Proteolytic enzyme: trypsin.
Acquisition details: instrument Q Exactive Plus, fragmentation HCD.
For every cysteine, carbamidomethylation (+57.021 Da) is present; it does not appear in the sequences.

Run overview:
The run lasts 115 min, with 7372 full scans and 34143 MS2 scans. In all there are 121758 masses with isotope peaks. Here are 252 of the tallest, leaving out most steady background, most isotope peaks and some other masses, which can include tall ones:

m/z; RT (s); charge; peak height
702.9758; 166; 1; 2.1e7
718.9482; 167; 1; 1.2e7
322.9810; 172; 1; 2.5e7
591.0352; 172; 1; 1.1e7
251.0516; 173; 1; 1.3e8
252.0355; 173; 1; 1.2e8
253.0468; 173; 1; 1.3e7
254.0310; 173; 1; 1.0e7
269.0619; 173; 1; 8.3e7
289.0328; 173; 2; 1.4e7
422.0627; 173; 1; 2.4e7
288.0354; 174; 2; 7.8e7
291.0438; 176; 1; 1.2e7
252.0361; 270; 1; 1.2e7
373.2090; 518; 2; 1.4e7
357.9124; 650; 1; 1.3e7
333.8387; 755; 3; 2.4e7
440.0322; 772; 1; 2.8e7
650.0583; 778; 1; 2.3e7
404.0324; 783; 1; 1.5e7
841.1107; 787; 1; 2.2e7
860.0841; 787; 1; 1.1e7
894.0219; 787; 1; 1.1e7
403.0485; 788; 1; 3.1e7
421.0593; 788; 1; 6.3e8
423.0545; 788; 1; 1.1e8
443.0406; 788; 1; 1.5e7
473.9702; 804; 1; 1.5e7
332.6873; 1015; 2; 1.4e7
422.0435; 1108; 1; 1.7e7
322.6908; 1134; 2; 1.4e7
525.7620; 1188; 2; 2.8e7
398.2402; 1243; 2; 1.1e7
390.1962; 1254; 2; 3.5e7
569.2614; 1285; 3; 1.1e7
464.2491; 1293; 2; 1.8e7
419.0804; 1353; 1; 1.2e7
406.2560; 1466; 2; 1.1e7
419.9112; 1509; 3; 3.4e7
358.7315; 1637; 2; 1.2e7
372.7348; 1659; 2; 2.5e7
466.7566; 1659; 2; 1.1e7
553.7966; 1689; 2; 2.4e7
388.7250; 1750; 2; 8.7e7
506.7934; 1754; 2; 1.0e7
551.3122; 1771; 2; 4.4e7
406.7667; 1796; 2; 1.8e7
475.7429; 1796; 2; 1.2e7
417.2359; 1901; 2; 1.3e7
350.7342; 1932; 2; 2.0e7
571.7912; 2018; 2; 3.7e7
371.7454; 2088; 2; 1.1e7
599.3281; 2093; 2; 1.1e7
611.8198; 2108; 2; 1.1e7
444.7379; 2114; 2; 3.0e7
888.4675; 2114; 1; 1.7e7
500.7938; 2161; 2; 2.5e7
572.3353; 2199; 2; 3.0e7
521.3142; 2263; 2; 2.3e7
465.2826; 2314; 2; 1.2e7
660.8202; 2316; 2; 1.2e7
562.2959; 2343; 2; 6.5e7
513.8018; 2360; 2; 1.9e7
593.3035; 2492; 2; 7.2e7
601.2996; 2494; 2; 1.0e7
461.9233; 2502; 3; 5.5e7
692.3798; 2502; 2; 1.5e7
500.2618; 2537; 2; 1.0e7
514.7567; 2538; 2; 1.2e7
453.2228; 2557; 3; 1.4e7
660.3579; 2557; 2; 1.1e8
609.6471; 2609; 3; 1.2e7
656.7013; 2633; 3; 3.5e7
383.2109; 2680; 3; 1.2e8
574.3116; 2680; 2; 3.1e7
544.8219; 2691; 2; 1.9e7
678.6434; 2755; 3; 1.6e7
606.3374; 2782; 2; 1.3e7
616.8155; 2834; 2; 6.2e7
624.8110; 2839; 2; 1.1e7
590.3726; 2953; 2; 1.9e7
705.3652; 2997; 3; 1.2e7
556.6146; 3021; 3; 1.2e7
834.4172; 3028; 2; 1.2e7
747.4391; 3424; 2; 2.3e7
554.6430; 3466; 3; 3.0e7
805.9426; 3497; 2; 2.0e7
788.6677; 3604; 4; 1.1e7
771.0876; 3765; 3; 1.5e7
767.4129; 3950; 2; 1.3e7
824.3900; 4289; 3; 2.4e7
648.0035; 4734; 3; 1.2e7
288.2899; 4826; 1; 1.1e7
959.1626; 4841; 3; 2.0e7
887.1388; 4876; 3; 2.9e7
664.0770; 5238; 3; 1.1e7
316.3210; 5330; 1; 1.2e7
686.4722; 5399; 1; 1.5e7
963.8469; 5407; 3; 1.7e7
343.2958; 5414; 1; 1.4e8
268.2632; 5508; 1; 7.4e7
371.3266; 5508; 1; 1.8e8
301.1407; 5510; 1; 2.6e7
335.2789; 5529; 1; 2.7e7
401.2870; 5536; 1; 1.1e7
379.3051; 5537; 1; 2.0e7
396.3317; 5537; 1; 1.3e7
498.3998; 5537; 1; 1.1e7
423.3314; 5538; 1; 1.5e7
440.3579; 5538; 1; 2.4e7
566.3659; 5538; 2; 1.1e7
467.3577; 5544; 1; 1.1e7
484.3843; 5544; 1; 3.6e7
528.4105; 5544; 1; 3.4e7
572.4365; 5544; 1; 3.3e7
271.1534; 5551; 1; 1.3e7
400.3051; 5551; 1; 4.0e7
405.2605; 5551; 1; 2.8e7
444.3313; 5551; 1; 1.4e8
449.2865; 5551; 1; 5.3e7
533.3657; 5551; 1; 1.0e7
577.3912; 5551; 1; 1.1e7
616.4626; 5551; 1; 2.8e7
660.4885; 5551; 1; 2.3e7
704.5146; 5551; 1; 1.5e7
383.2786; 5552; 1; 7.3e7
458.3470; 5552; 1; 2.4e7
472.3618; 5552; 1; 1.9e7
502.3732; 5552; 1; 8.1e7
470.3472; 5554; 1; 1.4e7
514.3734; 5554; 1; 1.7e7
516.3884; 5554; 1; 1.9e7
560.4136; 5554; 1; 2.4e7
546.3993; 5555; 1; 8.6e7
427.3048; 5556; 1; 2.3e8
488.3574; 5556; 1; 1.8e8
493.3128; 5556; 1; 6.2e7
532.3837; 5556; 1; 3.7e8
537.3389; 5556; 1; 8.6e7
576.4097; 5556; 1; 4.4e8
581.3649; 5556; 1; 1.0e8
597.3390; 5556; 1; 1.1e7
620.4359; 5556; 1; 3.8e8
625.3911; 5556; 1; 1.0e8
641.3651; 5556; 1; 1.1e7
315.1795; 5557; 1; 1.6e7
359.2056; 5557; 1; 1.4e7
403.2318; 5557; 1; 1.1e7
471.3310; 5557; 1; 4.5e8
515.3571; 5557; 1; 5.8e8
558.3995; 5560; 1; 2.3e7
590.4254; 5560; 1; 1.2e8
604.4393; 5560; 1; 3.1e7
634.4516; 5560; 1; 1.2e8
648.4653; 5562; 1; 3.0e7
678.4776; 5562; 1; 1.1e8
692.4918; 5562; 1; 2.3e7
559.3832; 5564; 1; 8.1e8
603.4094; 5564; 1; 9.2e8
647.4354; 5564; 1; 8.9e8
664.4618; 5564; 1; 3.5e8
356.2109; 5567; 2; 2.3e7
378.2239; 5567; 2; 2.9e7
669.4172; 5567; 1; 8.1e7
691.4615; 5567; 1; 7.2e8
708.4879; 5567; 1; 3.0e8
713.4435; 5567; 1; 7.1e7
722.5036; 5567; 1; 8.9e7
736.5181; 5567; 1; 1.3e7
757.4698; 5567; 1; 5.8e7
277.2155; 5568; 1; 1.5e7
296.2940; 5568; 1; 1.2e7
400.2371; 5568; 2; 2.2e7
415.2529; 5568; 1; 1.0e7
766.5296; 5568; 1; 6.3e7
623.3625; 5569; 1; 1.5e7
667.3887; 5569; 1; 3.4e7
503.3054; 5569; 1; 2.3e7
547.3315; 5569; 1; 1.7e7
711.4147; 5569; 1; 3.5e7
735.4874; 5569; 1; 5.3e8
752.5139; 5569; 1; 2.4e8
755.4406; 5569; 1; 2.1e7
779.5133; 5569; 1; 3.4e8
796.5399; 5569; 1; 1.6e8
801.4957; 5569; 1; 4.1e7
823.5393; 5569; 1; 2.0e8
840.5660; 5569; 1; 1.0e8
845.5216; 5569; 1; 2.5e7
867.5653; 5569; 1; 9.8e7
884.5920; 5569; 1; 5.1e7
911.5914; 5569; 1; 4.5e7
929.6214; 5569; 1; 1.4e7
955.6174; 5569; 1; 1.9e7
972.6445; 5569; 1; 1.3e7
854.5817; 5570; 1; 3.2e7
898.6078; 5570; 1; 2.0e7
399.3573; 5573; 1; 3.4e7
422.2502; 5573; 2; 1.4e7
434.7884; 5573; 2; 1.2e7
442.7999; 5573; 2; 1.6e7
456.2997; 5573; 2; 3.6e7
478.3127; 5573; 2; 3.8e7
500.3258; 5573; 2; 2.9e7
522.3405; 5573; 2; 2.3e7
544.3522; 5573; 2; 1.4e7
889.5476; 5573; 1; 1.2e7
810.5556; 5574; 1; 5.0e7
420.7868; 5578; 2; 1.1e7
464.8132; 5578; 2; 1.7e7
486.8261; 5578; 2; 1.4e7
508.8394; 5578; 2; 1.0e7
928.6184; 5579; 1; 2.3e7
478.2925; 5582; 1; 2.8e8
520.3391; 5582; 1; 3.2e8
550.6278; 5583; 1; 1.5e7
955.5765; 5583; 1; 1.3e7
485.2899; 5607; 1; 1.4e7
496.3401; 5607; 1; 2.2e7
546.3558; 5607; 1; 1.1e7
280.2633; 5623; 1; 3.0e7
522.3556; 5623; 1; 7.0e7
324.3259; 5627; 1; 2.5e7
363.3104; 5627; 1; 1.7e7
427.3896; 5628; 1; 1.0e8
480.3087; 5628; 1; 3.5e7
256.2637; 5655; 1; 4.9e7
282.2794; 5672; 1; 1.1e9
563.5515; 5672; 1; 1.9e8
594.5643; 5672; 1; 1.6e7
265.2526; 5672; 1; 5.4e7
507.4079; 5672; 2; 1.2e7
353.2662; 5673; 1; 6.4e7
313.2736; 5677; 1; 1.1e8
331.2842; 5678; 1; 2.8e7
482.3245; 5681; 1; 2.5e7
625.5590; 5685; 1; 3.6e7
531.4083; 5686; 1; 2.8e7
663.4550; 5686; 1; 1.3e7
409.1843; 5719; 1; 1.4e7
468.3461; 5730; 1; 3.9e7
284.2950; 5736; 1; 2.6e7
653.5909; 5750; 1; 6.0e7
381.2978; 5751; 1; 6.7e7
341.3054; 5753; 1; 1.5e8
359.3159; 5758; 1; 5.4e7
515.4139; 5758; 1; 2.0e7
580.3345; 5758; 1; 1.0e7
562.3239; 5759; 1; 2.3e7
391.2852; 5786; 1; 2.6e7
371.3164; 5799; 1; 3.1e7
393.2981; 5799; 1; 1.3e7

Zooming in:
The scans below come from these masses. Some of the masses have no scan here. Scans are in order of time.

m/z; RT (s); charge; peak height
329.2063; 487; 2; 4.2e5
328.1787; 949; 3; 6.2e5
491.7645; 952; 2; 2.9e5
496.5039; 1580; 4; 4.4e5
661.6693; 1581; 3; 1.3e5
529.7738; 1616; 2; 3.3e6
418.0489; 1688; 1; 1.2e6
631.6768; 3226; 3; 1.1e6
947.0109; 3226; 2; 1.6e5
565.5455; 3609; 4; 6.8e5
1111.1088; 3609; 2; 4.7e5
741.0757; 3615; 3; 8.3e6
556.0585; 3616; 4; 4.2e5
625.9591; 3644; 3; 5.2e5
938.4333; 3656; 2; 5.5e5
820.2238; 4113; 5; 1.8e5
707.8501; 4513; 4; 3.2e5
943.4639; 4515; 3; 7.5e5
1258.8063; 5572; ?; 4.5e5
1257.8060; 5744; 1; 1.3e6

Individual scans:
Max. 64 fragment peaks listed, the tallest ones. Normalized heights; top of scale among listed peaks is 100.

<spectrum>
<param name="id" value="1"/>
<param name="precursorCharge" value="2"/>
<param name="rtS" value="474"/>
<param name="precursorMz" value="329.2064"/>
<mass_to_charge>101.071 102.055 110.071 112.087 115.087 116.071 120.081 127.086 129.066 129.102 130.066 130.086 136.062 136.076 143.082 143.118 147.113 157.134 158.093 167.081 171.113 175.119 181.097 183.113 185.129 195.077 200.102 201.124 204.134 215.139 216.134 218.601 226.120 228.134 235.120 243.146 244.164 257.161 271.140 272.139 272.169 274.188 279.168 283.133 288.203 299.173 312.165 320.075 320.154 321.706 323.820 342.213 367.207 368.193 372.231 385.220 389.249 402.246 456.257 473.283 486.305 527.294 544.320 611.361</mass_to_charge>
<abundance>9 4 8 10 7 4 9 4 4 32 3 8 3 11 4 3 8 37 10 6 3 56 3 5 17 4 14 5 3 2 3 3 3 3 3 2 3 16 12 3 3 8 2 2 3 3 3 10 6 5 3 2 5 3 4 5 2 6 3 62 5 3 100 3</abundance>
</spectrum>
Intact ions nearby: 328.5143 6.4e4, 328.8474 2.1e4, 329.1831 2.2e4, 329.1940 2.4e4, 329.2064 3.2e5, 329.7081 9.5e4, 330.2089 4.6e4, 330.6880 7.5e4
Leading candidate: unidentified

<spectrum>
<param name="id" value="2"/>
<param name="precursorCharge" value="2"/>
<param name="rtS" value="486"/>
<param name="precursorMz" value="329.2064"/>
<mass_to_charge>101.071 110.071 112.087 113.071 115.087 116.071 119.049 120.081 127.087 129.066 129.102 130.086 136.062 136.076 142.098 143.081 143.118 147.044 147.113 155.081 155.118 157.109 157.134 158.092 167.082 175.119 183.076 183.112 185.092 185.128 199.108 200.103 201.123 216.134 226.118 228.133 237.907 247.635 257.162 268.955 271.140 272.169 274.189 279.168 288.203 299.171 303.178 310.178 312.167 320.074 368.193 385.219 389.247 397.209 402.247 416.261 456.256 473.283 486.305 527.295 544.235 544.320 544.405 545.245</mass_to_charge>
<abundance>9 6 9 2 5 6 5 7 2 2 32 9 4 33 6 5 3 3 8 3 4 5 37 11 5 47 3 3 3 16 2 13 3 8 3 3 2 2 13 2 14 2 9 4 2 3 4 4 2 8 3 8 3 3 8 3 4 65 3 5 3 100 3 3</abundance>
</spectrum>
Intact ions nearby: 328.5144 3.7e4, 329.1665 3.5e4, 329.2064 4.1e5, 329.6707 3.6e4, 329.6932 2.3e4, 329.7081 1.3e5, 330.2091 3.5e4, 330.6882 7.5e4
Leading candidate: LAGLGAR
Reliability: less likely, 35%
Close rivals: LAGGLAR (less likely, 30%)
Fragment matches for the leading candidate: 101.071 = internal AG-CO, 112.087 = immonium R-NH3, 129.066 = internal AG, 157.109 = y1-H2O, 157.134 = a2, 158.092 = y1-NH3, 175.119 = y1, 185.128 = b2, 228.133 = internal GLG, 299.171 = internal AGLG, 303.178 = y3, 416.261 = y4, 456.256 = y5-NH3, 473.283 = y5, 527.295 = y6-NH3, 544.320 = y6

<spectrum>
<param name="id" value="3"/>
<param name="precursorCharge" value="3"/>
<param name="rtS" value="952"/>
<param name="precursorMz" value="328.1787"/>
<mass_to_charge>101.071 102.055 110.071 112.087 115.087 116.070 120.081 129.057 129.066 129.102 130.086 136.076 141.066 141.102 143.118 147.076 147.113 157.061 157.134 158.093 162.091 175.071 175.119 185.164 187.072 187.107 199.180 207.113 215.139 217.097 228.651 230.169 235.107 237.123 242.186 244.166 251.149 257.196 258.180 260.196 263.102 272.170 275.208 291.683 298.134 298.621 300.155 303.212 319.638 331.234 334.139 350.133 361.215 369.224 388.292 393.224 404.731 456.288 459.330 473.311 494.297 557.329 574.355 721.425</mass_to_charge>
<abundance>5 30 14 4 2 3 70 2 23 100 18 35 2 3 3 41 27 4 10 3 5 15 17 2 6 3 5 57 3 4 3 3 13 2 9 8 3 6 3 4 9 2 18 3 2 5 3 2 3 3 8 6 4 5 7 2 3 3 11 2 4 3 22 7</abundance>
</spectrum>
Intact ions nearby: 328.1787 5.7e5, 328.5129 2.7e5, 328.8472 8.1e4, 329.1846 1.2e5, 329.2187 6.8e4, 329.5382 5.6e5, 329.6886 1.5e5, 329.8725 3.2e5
Leading candidate: SSSFDALKK
Reliability: almost certain, 99%
Close rivals: none found
Fragment matches: 120.081 = immonium F, 129.102 = y1-H2O, 130.086 = y1-NH3, 147.076 = a2, 147.113 = y1, 157.061 = b2-H2O, 175.071 = b2, 230.169 = y4 2+, 257.196 = y2-H2O, 258.180 = y2-NH3, 275.208 = y2, 300.155 = internal DAL, 334.139 = internal FDA, 350.133 = internal SFD, 361.215 = y6 2+, 388.292 = y3, 404.731 = y7 2+, 459.330 = y4, 557.329 = y5-NH3, 574.355 = y5, 721.425 = y6

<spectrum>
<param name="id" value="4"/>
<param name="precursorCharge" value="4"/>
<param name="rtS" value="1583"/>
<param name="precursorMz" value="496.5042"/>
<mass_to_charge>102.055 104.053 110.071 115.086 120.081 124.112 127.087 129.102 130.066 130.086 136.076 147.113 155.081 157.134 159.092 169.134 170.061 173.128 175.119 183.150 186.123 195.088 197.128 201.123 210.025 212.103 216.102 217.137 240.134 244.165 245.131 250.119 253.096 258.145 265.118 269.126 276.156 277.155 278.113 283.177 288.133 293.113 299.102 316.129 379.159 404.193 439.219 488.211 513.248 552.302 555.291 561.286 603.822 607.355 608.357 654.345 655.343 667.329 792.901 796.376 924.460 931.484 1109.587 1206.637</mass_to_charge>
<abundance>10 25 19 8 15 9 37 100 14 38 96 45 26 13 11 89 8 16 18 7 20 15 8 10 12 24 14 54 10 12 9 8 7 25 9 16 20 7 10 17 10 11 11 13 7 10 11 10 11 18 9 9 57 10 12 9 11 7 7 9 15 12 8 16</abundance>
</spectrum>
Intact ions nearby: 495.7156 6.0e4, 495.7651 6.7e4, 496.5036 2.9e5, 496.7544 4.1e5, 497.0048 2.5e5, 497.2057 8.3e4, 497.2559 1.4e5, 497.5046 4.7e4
Leading candidate: IMGPNYTPGKKEDLYEK
Reliability: almost certain, 99%
Close rivals: none found
Fragment matches: 102.055 = immonium E, 104.053 = immonium M, 127.087 = internal GP-CO, 129.102 = y1-H2O, 130.066 = y2-NH3 2+, 130.086 = y1-NH3, 136.076 = immonium Y, 147.113 = y1, 155.081 = internal GP, 186.123 = internal GK, 212.103 = internal PN, 217.137 = a2, 245.131 = b2, 250.119 = internal NY-CO, 258.145 = y2-H2O, 265.118 = internal YT, 269.126 = internal GPN, 276.156 = y2, 277.155 = internal LY, 278.113 = internal NY, 283.177 = internal PGK, 293.113 = internal YE, 379.159 = internal NYT, 439.219 = y3, 513.248 = b5, 552.302 = y4, 555.291 = y9 2+, 561.286 = y14 3+, 603.822 = y10 2+, 654.345 = y11 2+, 655.343 = internal PGKKED, 667.329 = y5, 792.901 = y13 2+, 796.376 = y6, 924.460 = y7, 1109.587 = y9, 1206.637 = y10

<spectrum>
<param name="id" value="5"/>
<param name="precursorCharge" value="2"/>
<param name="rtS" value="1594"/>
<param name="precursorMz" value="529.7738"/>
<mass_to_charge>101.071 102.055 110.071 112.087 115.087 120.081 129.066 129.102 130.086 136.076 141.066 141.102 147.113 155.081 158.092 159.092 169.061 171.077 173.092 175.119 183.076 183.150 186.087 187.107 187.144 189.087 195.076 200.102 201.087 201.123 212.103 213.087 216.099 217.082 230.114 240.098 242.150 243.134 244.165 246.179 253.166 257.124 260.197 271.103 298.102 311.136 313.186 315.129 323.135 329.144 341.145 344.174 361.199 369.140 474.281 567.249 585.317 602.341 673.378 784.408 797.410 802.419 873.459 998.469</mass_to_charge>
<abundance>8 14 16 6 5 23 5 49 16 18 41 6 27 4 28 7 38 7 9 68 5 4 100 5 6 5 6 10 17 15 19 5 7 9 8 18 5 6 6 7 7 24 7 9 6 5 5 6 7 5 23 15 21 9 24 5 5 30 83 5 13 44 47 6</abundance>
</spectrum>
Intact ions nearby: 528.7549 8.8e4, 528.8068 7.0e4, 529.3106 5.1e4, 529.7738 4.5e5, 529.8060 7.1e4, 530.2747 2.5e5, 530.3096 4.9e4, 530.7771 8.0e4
Leading candidate: unassigned

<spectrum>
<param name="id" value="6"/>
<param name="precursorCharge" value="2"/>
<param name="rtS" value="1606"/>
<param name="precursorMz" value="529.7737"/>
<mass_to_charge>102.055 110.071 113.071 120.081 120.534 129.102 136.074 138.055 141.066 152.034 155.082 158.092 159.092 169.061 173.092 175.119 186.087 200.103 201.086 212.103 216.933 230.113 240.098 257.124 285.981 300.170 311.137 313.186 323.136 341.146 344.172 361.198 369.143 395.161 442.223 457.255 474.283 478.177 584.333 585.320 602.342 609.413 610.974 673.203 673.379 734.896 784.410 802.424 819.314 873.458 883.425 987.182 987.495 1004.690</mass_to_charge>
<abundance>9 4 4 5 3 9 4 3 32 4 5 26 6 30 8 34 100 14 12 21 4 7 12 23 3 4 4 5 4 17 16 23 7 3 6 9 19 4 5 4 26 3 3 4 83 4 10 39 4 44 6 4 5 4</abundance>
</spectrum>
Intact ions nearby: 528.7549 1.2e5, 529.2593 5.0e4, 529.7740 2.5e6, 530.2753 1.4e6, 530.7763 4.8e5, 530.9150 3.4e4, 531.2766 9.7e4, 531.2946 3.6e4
Leading candidate: no confident match

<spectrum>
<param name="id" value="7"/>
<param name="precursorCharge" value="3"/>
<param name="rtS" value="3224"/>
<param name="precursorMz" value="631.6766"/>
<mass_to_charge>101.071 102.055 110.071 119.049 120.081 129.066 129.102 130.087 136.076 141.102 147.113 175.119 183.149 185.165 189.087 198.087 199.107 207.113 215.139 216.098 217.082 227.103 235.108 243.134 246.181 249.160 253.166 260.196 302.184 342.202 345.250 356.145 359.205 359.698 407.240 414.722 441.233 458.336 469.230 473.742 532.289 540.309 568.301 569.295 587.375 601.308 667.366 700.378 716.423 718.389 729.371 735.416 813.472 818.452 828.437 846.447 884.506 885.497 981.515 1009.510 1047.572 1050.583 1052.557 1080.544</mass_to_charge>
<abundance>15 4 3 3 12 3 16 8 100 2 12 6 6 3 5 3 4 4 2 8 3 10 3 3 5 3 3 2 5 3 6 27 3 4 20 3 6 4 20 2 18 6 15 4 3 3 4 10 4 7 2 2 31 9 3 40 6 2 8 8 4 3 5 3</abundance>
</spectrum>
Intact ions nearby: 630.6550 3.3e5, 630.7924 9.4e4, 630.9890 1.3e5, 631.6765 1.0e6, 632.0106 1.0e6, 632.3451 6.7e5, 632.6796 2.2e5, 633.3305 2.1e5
Leading candidate: LRFDVSQYAPEEIVVK
Reliability: almost certain, 99%
Close rivals: none found
Fragment matches: 101.071 = immonium Q, 102.055 = immonium E, 120.081 = immonium F, 129.102 = y1-H2O, 130.087 = y1-NH3, 136.076 = immonium Y, 147.113 = y1, 198.087 = internal SQ-H2O, 199.107 = internal PE-CO, 207.113 = internal YA-CO, 215.139 = internal EI-CO, 216.098 = internal SQ, 227.103 = internal PE, 235.108 = internal YA, 243.134 = internal EI, 246.181 = y2, 253.166 = b2-NH3, 342.202 = internal EIV, 345.250 = y3, 356.145 = internal PEE, 359.698 = b6 2+, 407.240 = y7 2+, 414.722 = b7-H2O 2+, 458.336 = y4, 469.230 = internal PEEI, 532.289 = b4, 568.301 = internal PEEIV, 587.375 = y5, 667.366 = internal PEEIVV, 700.378 = b6-H2O, 716.423 = y6, 718.389 = b6, 813.472 = y7, 818.452 = a7, 828.437 = b7-H2O, 846.447 = b7, 884.506 = y8, 981.515 = a8, 1009.510 = b8, 1047.572 = y9, 1052.557 = a9, 1080.544 = b9

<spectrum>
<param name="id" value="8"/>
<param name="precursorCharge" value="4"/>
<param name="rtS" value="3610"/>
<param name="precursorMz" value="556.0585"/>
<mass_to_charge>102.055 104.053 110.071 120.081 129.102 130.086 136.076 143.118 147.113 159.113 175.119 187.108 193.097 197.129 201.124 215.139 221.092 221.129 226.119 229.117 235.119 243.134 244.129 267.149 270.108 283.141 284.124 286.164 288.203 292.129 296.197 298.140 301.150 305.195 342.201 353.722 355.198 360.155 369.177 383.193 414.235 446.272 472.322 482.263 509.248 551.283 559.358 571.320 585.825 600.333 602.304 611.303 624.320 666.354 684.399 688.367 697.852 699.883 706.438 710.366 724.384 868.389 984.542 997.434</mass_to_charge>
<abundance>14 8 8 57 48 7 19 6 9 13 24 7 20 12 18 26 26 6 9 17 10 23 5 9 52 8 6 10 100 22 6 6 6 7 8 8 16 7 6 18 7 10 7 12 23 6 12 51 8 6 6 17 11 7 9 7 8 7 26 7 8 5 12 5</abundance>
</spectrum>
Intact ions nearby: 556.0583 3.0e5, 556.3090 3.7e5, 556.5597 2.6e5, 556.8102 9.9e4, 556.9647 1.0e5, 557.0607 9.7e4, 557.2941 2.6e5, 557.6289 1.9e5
Leading candidate: EIVPGDLVEVSVGDKIPADIR
Reliability: almost certain, 99%
Close rivals: none found
Fragment matches: 102.055 = a1, 175.119 = y1, 215.139 = a2, 226.119 = internal SVG-H2O, 243.134 = b2, 244.129 = internal SVG, 270.108 = internal PGD, 284.124 = internal PAD, 286.164 = y5 2+, 288.203 = y2, 301.150 = internal GDK, 342.201 = b3, 369.177 = internal VPGD, 383.193 = internal PGDL, 414.235 = internal GDKI, 482.263 = internal PGDLV, 571.320 = y5, 585.825 = y11 2+, 611.303 = b6, 684.399 = y6, 699.883 = y13 2+, 724.384 = b7, 984.542 = y9

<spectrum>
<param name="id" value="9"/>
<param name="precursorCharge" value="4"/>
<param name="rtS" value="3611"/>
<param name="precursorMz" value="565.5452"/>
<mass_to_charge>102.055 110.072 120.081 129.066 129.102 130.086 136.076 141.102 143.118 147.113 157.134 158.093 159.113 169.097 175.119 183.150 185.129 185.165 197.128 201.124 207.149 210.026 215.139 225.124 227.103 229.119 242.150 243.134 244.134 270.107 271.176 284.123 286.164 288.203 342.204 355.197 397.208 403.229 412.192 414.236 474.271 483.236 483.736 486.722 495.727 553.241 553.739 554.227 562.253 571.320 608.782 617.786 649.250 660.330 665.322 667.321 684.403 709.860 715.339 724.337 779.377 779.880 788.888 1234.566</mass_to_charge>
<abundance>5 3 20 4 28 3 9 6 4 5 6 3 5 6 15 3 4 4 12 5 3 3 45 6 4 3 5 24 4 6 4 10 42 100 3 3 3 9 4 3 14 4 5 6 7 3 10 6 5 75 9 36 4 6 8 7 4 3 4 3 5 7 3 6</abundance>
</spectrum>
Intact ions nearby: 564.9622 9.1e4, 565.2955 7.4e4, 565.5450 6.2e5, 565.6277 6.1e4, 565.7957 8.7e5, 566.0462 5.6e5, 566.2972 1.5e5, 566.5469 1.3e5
Leading candidate: EIVPGDLVEVSVGDKIPADIR + a calcium ion in place of two protons (+37.947 Da) (site open)
Reliability: about even, 40%
Close rivals: none found
Fragment matches: 102.055 = a1, 141.102 = internal PA-CO, 158.093 = y1-NH3, 169.097 = internal PA, 175.119 = y1, 197.128 = internal VP, 201.124 = internal VE-CO, 215.139 = a2, 225.124 = b2-H2O, 229.119 = internal VE, 243.134 = b2, 271.176 = y2-NH3, 284.123 = internal PAD, 286.164 = y5 2+, 288.203 = y2, 342.204 = b3, 397.208 = internal IPAD, 403.229 = y3, 414.236 = internal GDKI, 474.271 = y4, 571.320 = y5, 649.250 = b6, 684.403 = y6, 779.377 = b15-H2O 2+, 779.880 = b15-H2O 2+ 13C

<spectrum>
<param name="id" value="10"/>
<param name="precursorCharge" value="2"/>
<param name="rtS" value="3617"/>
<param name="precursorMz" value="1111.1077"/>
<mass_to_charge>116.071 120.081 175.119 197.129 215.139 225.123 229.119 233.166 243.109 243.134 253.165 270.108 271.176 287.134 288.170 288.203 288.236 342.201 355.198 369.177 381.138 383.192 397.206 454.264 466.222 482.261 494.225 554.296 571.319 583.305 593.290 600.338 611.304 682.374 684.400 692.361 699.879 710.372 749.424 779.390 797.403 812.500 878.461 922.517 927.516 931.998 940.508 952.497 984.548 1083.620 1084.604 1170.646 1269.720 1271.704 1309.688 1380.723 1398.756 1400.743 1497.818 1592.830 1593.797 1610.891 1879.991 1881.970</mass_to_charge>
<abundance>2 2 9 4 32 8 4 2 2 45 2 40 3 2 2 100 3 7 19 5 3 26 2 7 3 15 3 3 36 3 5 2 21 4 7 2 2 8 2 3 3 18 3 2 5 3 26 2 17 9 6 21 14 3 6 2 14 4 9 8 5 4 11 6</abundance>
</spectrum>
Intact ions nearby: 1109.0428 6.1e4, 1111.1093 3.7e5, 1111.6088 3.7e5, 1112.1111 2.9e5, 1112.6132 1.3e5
The same neutral mass as scan 8, in a different charge state and at about the same time. Shared peaks include scan 8's b3, b6, y1, y2, y5, y6, y9 and y13 2+.
Leading candidate: EIVPGDLVEVSVGDKIPADIR
Reliability: almost certain, 99%
Close rivals: none found
Fragment matches: 175.119 = y1, 197.129 = internal VP, 215.139 = a2, 225.123 = b2-H2O, 229.119 = internal DL, 243.134 = b2, 270.108 = internal PGD, 271.176 = y2-NH3, 288.203 = y2, 342.201 = b3, 369.177 = internal VPGD, 383.192 = internal PGDL, 397.206 = internal IPAD, 454.264 = internal DKIP, 482.261 = internal PGDLV, 554.296 = y5-NH3, 571.319 = y5, 583.305 = a6, 593.290 = b6-H2O, 611.304 = b6, 684.400 = y6, 699.879 = y13 2+, 749.424 = y14 2+, 812.500 = y7, 927.516 = y8, 931.998 = y18-NH3 2+, 940.508 = y18 2+, 952.497 = b9, 984.548 = y9, 1083.620 = y10, 1170.646 = y11, 1269.720 = y12, 1380.723 = y13-H2O, 1398.756 = y13, 1497.818 = y14, 1610.891 = y15, 1879.991 = y18

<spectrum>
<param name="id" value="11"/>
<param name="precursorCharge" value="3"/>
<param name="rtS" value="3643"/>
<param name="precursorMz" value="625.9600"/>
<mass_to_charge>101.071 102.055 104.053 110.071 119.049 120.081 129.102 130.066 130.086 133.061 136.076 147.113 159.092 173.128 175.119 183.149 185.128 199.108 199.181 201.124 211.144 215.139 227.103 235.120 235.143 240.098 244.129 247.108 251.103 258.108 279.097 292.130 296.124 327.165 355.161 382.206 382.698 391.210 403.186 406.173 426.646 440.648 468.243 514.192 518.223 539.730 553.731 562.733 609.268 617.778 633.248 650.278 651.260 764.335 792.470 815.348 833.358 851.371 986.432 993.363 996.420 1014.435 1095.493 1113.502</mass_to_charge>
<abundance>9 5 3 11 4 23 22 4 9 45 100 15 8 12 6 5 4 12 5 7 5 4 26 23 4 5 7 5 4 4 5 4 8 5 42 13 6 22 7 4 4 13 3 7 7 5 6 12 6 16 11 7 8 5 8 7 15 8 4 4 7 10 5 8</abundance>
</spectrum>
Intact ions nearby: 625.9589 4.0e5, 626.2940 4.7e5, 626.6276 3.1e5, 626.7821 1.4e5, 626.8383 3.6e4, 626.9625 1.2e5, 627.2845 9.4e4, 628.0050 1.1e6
Leading candidate: HPWDDISYVIPEQYN
Reliability: almost certain, 99%
Close rivals: none found
Fragment matches: 101.071 = immonium Q, 102.055 = immonium E, 110.071 = immonium H, 133.061 = y1, 136.076 = immonium Y, 159.092 = immonium W, 173.128 = internal IS-CO, 183.149 = internal IP-CO, 199.108 = internal PE-CO, 201.124 = internal IS, 211.144 = internal IP, 227.103 = internal PE, 235.120 = b2, 240.098 = internal EQ-H2O, 251.103 = internal SY, 258.108 = internal EQ, 279.097 = y2-NH3, 292.130 = internal QY, 296.124 = y2, 355.161 = internal PEQ, 403.186 = b3-H2O, 406.173 = y3-H2O, 468.243 = internal IPEQ, 514.192 = internal PWDD, 518.223 = internal PEQY, 633.248 = b5-H2O, 650.278 = y5, 651.260 = b5, 764.335 = b6, 833.358 = b7-H2O, 851.371 = b7, 986.432 = a8, 996.420 = b8-H2O, 1014.435 = b8, 1095.493 = b9-H2O, 1113.502 = b9

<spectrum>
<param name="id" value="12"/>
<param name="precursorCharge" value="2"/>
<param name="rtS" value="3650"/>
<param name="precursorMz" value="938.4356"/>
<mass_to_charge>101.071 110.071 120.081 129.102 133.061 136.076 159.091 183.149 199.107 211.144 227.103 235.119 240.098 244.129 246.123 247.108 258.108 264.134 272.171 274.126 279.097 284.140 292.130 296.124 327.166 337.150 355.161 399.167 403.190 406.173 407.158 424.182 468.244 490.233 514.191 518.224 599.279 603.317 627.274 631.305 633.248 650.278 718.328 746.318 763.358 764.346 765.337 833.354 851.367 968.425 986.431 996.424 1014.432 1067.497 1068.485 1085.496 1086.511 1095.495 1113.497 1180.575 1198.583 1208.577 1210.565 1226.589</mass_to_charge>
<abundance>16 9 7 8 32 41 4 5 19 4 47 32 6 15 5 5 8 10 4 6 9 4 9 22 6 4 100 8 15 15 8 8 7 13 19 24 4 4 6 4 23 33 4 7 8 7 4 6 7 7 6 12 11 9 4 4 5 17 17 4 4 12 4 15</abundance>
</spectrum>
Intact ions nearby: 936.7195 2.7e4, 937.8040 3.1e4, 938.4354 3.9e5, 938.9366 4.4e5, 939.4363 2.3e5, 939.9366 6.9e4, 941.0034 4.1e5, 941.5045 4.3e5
Same neutral mass as scan 11, in a different charge state and at about the same time. The peaks in common include scan 11's b2, b7, b8, b9, y1, y2 and y5.
Leading candidate: HPWDDISYVIPEQYN
Reliability: almost certain, 99%
Close rivals: none found
Fragment matches: 101.071 = immonium Q, 110.071 = immonium H, 133.061 = y1, 136.076 = immonium Y, 159.091 = immonium W, 183.149 = internal IP-CO, 199.107 = internal PE-CO, 211.144 = internal IP, 227.103 = internal PE, 235.119 = b2, 240.098 = internal EQ-H2O, 258.108 = internal EQ, 264.134 = internal QY-CO, 279.097 = y2-NH3, 284.140 = internal PW, 292.130 = internal QY, 296.124 = y2, 337.150 = internal PEQ-H2O, 355.161 = internal PEQ, 399.167 = internal PWD, 403.190 = b3-H2O, 406.173 = y3-H2O, 407.158 = y3-NH3, 424.182 = y3, 468.244 = internal IPEQ, 514.191 = internal PWDD, 518.224 = internal PEQY, 627.274 = internal PWDDI, 650.278 = y5, 763.358 = y6, 833.354 = b7-H2O, 851.367 = b7, 986.431 = a8, 996.424 = b8-H2O, 1014.432 = b8, 1095.495 = b9-H2O, 1113.497 = b9, 1198.583 = a10, 1208.577 = b10-H2O, 1226.589 = b10

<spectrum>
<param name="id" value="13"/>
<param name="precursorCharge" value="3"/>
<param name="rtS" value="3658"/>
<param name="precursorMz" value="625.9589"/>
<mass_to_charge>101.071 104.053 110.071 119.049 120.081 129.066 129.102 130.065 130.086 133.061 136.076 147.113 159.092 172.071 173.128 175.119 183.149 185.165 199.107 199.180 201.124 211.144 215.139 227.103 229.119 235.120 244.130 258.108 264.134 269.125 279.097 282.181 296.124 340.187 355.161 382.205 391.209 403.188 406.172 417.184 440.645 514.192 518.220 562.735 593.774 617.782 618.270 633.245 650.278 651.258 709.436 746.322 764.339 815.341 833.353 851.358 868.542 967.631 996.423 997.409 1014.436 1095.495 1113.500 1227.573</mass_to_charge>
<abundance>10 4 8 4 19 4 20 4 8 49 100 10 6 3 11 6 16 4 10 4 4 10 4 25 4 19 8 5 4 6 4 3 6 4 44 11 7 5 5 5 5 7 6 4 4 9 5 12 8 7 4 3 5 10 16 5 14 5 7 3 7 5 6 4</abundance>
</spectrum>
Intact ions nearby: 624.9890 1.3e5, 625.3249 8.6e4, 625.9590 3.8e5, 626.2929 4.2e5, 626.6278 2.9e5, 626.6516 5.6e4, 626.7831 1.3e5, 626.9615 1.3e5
The same neutral mass as scan 12, in a different charge state and at about the same time. Shared peaks include scan 12's b2, b7, b8, b9, y1, y2 and y5.
Leading candidate: HPWDDISYVIPEQYN
Reliability: almost certain, 99%
Close rivals: none found
Fragment matches: 101.071 = immonium Q, 110.071 = immonium H, 133.061 = y1, 136.076 = immonium Y, 159.092 = immonium W, 173.128 = internal IS-CO, 183.149 = internal IP-CO, 199.107 = internal PE-CO, 201.124 = internal IS, 211.144 = internal IP, 227.103 = internal PE, 229.119 = internal DI, 235.120 = b2, 258.108 = internal EQ, 279.097 = y2-NH3, 296.124 = y2, 340.187 = internal IPE, 355.161 = internal PEQ, 403.188 = b3-H2O, 406.172 = y3-H2O, 417.184 = b7-H2O 2+, 514.192 = internal PWDD, 518.220 = b4-H2O, 633.245 = b5-H2O, 650.278 = y5, 651.258 = b5, 746.322 = b6-H2O, 764.339 = b6, 833.353 = b7-H2O, 851.358 = b7, 996.423 = b8-H2O, 1014.436 = b8, 1095.495 = b9-H2O, 1113.500 = b9

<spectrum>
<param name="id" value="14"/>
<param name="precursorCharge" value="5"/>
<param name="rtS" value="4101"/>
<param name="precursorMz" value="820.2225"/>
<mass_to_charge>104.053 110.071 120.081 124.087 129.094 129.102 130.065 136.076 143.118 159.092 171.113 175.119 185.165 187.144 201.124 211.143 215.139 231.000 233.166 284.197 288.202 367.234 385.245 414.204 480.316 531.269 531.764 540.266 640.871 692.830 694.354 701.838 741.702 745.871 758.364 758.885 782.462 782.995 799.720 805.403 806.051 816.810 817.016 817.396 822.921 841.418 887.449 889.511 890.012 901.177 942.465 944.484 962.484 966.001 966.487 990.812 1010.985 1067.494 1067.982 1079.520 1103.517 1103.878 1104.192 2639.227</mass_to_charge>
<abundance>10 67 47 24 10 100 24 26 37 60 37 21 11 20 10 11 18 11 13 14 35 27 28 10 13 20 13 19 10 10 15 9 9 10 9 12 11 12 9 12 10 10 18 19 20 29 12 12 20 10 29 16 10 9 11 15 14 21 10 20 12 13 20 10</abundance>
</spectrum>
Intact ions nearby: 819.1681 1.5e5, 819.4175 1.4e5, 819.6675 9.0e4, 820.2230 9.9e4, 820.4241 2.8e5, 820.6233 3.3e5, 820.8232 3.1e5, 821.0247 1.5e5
Leading candidate: GILTLK[Methyl]YPIE[Methyl]HGIVTNWDDMEKIWHHTFYNELR
Reliability: less likely, 25%
Close rivals: none found
Fragment matches: 104.053 = immonium M, 110.071 = immonium H, 120.081 = immonium F, 136.076 = immonium Y, 143.118 = a2, 159.092 = immonium W, 171.113 = b2, 175.119 = y1, 187.144 = internal LT-CO, 201.124 = internal VT, 211.143 = internal PI, 215.139 = internal LT, 284.197 = b3, 288.202 = y2, 367.234 = b4-H2O, 385.245 = b4, 480.316 = b5-H2O, 540.266 = y8 2+, 692.830 = y10-H2O 2+, 694.354 = y5, 701.838 = y10 2+, 816.810 = p-NH3 5+, 817.016 = p-NH3 5+ 13C, 841.418 = y6, 889.511 = b16 2+, 890.012 = b16 2+ 13C, 942.465 = y7, 1067.494 = y16 2+, 1079.520 = y8

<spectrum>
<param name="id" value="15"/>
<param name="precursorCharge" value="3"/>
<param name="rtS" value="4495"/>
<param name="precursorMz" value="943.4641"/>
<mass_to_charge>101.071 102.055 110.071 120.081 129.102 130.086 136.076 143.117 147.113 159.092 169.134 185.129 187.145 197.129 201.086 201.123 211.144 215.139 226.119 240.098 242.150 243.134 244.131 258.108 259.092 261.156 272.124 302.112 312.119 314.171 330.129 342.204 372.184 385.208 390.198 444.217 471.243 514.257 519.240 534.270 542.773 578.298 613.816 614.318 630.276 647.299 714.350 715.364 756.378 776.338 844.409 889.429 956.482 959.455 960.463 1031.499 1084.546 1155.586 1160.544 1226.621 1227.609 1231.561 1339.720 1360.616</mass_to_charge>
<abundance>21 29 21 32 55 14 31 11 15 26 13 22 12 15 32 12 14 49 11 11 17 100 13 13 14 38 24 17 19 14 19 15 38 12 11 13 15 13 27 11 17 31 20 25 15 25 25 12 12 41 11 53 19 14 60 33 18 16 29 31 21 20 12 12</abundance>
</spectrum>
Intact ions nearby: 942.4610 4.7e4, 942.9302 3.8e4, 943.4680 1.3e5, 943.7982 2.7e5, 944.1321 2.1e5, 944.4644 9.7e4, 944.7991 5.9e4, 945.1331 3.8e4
Leading candidate: LEAEKD[Methyl]E[Methyl]LQAALEEAEAALEQEENK
Reliability: less likely, 25%
Close rivals: LEAE[Methyl]KD[Methyl]ELQAALEEAEAALEQEENK (less likely, 25%); LEAEK[Methyl]D[Methyl]ELQAALEEAEAALEQEENK (less likely, 15%); LEAE[Methyl]KDE[Methyl]LQAALEEAEAALEQEENK (less likely, 10%)
Fragment matches for the leading candidate: 101.071 = immonium Q, 102.055 = immonium E, 129.102 = y1-H2O, 130.086 = y1-NH3, 147.113 = y1, 185.129 = internal AL, 201.086 = internal EA, 215.139 = a2, 240.098 = internal EQ-H2O, 242.150 = internal LQ, 243.134 = b2, 244.131 = y2-NH3, 258.108 = internal EQ, 259.092 = internal EE, 261.156 = y2, 272.124 = internal AEA, 312.119 = internal EAE-H2O, 314.171 = b3, 330.129 = internal EAE, 372.184 = y3-H2O, 385.208 = internal E[Methyl]LQ, 390.198 = y3, 519.240 = y4, 534.270 = b9-NH3 2+, 542.773 = b9 2+, 578.298 = b10 2+, 613.816 = b11 2+, 614.318 = b11 2+ 13C, 630.276 = y5-NH3, 647.299 = y5, 776.338 = y6, 889.429 = y7, 956.482 = b8, 960.463 = y8, 1031.499 = y9, 1084.546 = b9, 1155.586 = b10, 1160.544 = y10, 1226.621 = b11, 1339.720 = b12, 1360.616 = y12

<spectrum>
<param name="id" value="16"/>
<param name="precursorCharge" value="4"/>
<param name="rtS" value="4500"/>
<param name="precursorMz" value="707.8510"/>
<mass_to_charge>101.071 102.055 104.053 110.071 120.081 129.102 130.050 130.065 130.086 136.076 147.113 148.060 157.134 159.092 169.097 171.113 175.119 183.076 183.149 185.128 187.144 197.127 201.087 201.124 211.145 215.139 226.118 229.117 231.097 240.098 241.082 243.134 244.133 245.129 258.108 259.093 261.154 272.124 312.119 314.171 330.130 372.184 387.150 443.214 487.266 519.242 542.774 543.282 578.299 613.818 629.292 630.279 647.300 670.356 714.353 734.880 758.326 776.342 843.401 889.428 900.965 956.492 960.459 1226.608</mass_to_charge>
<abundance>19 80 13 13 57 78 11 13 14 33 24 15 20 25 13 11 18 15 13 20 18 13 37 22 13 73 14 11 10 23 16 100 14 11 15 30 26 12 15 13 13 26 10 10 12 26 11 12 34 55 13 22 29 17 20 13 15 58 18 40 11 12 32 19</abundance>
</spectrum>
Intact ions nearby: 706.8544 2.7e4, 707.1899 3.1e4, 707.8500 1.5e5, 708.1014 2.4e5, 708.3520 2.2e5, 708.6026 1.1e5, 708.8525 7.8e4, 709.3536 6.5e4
Leading candidate: LEAEKD[Methyl]E[Methyl]LQAALEEAEAALEQEENK
Reliability: about even, 45%
Close rivals: LEAEK[Methyl]D[Methyl]ELQAALEEAEAALEQEENK (less likely, 25%); LEAEK[Methyl]DE[Methyl]LQAALEEAEAALEQEENK (less likely, 10%); LEAE[Methyl]KD[Methyl]ELQAALEEAEAALEQEENK (less likely, 5%)
Fragment matches for the leading candidate: 101.071 = immonium Q, 102.055 = immonium E, 129.102 = y1-H2O, 130.086 = y1-NH3, 147.113 = y1, 157.134 = internal AL-CO, 183.076 = internal EA-H2O, 185.128 = internal AL, 201.087 = internal EA, 215.139 = a2, 231.097 = internal EE-CO, 240.098 = internal EQ-H2O, 241.082 = internal EE-H2O, 243.134 = b2, 258.108 = internal EQ, 259.093 = internal EE, 261.154 = y2, 272.124 = internal AEA, 312.119 = internal EAE-H2O, 314.171 = b3, 330.130 = internal EAE, 372.184 = y3-H2O, 387.150 = internal EQE, 443.214 = b4, 519.242 = y4, 542.774 = b9 2+, 578.299 = b10 2+, 613.818 = b11 2+, 629.292 = y5-H2O, 630.279 = y5-NH3, 647.300 = y5, 670.356 = b12 2+, 734.880 = b13 2+, 758.326 = y6-H2O, 776.342 = y6, 843.401 = b7, 889.428 = y7, 956.492 = b8, 960.459 = y8

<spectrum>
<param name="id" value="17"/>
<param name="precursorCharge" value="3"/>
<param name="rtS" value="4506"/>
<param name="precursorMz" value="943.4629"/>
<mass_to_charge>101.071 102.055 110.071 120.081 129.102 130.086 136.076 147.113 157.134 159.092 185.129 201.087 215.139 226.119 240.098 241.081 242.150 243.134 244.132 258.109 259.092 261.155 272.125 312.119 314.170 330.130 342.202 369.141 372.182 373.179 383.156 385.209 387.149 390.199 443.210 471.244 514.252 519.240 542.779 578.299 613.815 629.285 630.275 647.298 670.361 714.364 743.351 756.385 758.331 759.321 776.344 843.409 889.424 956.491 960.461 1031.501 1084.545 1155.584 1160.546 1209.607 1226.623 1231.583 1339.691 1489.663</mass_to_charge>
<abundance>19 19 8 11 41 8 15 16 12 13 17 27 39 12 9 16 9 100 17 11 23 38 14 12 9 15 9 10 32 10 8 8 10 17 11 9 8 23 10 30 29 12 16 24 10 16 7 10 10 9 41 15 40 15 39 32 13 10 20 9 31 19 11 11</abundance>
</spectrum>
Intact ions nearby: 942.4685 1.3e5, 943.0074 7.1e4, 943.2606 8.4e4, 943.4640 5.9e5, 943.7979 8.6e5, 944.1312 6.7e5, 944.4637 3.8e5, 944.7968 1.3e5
Leading candidate: unidentified

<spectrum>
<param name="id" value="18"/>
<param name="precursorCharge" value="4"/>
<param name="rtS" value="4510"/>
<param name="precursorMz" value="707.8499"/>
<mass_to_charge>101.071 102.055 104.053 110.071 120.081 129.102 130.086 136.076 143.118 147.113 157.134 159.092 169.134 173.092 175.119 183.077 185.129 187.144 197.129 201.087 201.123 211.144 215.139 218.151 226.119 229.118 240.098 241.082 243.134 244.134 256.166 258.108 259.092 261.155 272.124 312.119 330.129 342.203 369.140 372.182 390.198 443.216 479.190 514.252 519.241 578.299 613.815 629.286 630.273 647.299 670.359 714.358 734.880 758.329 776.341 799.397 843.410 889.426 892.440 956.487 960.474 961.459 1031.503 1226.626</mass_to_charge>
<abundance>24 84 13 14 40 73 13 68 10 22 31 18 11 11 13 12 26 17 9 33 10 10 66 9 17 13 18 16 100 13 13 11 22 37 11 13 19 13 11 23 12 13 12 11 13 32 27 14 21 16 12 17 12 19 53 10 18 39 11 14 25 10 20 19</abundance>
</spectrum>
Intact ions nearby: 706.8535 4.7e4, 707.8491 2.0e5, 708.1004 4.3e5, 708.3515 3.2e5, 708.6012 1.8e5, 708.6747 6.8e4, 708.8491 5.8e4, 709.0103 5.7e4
Leading candidate: no peptide assigned

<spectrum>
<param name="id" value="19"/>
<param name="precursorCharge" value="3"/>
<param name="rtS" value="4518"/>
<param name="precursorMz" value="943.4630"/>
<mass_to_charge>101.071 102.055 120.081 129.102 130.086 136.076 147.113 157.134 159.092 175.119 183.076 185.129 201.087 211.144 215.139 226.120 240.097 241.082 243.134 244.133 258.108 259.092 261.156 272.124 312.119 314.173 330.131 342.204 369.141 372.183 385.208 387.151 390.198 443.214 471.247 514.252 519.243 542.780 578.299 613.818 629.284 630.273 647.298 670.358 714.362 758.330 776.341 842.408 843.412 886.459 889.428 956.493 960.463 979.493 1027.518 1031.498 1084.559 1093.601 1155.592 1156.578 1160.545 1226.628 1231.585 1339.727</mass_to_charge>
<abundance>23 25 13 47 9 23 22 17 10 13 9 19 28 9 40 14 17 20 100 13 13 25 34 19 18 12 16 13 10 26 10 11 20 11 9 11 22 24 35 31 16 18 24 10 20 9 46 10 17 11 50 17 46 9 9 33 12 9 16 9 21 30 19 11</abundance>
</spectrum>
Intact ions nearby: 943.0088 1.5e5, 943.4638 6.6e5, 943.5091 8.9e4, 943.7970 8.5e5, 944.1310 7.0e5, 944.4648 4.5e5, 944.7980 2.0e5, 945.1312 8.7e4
Leading candidate: LEAEK[Methyl]D[Methyl]ELQAALEEAEAALEQEENK
Reliability: about even, 55%
Close rivals: LEAEKD[Methyl]E[Methyl]LQAALEEAEAALEQEENK (less likely, 15%); LEAE[Methyl]KD[Methyl]ELQAALEEAEAALEQEENK (less likely, 10%)
Fragment matches for the leading candidate: 101.071 = immonium Q, 102.055 = immonium E, 129.102 = y1-H2O, 130.086 = y1-NH3, 147.113 = y1, 157.134 = internal AL-CO, 183.076 = internal EA-H2O, 185.129 = internal AL, 201.087 = internal EA, 215.139 = a2, 240.097 = internal EQ-H2O, 241.082 = internal D[Methyl]E-H2O, 243.134 = b2, 244.133 = y2-NH3, 258.108 = internal EQ, 259.092 = internal D[Methyl]E, 261.156 = y2, 272.124 = internal AEA, 312.119 = internal EAE-H2O, 314.173 = b3, 330.131 = internal EAE, 369.141 = internal EQE-H2O, 372.183 = y3-H2O, 385.208 = internal AALE, 387.151 = internal EQE, 390.198 = y3, 443.214 = b4, 519.243 = y4, 542.780 = b9 2+, 578.299 = b10 2+, 613.818 = b11 2+, 629.284 = y5-H2O, 630.273 = y5-NH3, 647.298 = y5, 670.358 = b12 2+, 714.362 = b6, 758.330 = y6-H2O, 776.341 = y6, 843.412 = b7, 889.428 = y7, 956.493 = b8, 960.463 = y8, 1031.498 = y9, 1084.559 = b9, 1155.592 = b10, 1160.545 = y10, 1226.628 = b11, 1231.585 = y11

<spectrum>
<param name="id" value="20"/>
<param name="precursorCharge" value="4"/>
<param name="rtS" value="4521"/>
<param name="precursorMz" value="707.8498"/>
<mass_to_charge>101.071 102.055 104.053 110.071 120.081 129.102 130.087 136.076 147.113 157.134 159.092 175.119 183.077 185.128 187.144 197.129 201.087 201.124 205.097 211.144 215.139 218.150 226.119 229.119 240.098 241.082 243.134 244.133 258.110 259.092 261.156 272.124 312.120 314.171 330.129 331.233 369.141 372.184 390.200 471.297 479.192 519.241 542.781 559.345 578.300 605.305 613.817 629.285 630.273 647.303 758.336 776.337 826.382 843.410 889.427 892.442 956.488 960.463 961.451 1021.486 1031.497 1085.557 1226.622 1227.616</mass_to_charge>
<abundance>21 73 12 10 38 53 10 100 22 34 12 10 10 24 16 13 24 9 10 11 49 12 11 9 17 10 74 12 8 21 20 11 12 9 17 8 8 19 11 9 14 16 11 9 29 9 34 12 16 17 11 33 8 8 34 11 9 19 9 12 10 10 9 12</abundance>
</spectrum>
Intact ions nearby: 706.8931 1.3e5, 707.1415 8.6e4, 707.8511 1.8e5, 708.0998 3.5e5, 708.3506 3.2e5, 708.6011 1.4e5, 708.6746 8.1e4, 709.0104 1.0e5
Leading candidate: LEAE[Methyl]KD[Methyl]ELQAALEEAEAALEQEENK
Reliability: less likely, 25%
Close rivals: LEAEKD[Methyl]E[Methyl]LQAALEEAEAALEQEENK (less likely, 25%); LEAEK[Methyl]D[Methyl]ELQAALEEAEAALEQEENK (less likely, 15%); LEAE[Methyl]KDE[Methyl]LQAALEEAEAALEQEENK (less likely, 10%)
Fragment matches for the leading candidate: 101.071 = immonium Q, 102.055 = immonium E, 129.102 = y1-H2O, 130.087 = y1-NH3, 147.113 = y1, 157.134 = internal AL-CO, 183.077 = internal EA-H2O, 185.128 = internal AL, 201.087 = internal EA, 215.139 = a2, 240.098 = internal EQ-H2O, 241.082 = internal D[Methyl]E-H2O, 243.134 = b2, 244.133 = y2-NH3, 258.110 = internal EQ, 259.092 = internal D[Methyl]E, 261.156 = y2, 272.124 = internal AEA, 312.120 = internal EEA-H2O, 314.171 = b3, 330.129 = internal EEA, 372.184 = y3-H2O, 390.200 = y3, 519.241 = y4, 542.781 = b9 2+, 578.300 = b10 2+, 605.305 = b11-NH3 2+, 613.817 = b11 2+, 629.285 = y5-H2O, 630.273 = y5-NH3, 647.303 = y5, 758.336 = y6-H2O, 776.337 = y6, 826.382 = b7-NH3, 843.410 = b7, 889.427 = y7, 956.488 = b8, 960.463 = y8, 1031.497 = y9, 1226.622 = b11, 1227.616 = b11 13C

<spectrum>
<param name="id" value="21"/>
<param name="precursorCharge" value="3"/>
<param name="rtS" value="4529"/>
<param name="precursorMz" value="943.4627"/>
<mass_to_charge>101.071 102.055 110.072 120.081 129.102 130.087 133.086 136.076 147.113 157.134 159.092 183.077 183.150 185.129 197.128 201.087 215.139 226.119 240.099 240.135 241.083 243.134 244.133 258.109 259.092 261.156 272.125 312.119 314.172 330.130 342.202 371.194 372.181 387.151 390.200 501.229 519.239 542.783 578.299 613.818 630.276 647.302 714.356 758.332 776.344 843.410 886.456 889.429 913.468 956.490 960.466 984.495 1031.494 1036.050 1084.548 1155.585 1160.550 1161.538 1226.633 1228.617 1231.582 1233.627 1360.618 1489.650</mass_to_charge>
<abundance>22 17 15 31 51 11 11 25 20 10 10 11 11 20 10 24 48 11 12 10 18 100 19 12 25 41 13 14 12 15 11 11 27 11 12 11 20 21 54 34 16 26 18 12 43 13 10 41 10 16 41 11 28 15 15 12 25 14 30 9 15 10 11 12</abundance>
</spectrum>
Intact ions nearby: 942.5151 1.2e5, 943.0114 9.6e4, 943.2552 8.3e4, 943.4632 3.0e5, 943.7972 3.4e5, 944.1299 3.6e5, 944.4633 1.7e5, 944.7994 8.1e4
Leading candidate: unidentified

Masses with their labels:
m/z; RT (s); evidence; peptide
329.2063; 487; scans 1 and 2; LAGLGAR (only a guess)
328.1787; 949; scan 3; SSSFDALKK
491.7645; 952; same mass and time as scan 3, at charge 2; SSSFDALKK
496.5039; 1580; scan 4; IMGPNYTPGKKEDLYEK
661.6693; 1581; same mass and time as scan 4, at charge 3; IMGPNYTPGKKEDLYEK
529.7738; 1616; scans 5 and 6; unlabelled
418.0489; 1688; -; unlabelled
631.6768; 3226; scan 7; LRFDVSQYAPEEIVVK
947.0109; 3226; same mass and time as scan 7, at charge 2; LRFDVSQYAPEEIVVK
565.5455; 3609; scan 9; EIVPGDLVEVSVGDKIPADIR with a calcium ion in place of two protons (+37.947 Da); the site is not settled (only a guess)
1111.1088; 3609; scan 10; EIVPGDLVEVSVGDKIPADIR
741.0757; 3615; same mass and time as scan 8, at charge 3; EIVPGDLVEVSVGDKIPADIR
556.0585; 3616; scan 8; EIVPGDLVEVSVGDKIPADIR
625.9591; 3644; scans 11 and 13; HPWDDISYVIPEQYN
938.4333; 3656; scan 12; HPWDDISYVIPEQYN
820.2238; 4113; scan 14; GILTLK[Methyl]YPIE[Methyl]HGIVTNWDDMEKIWHHTFYNELR (only a guess)
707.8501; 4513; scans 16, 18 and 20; LEAEKD[Methyl]E[Methyl]LQAALEEAEAALEQEENK (site uncertain)
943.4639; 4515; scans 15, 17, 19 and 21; LEAEK[Methyl]D[Methyl]ELQAALEEAEAALEQEENK (uncertain)
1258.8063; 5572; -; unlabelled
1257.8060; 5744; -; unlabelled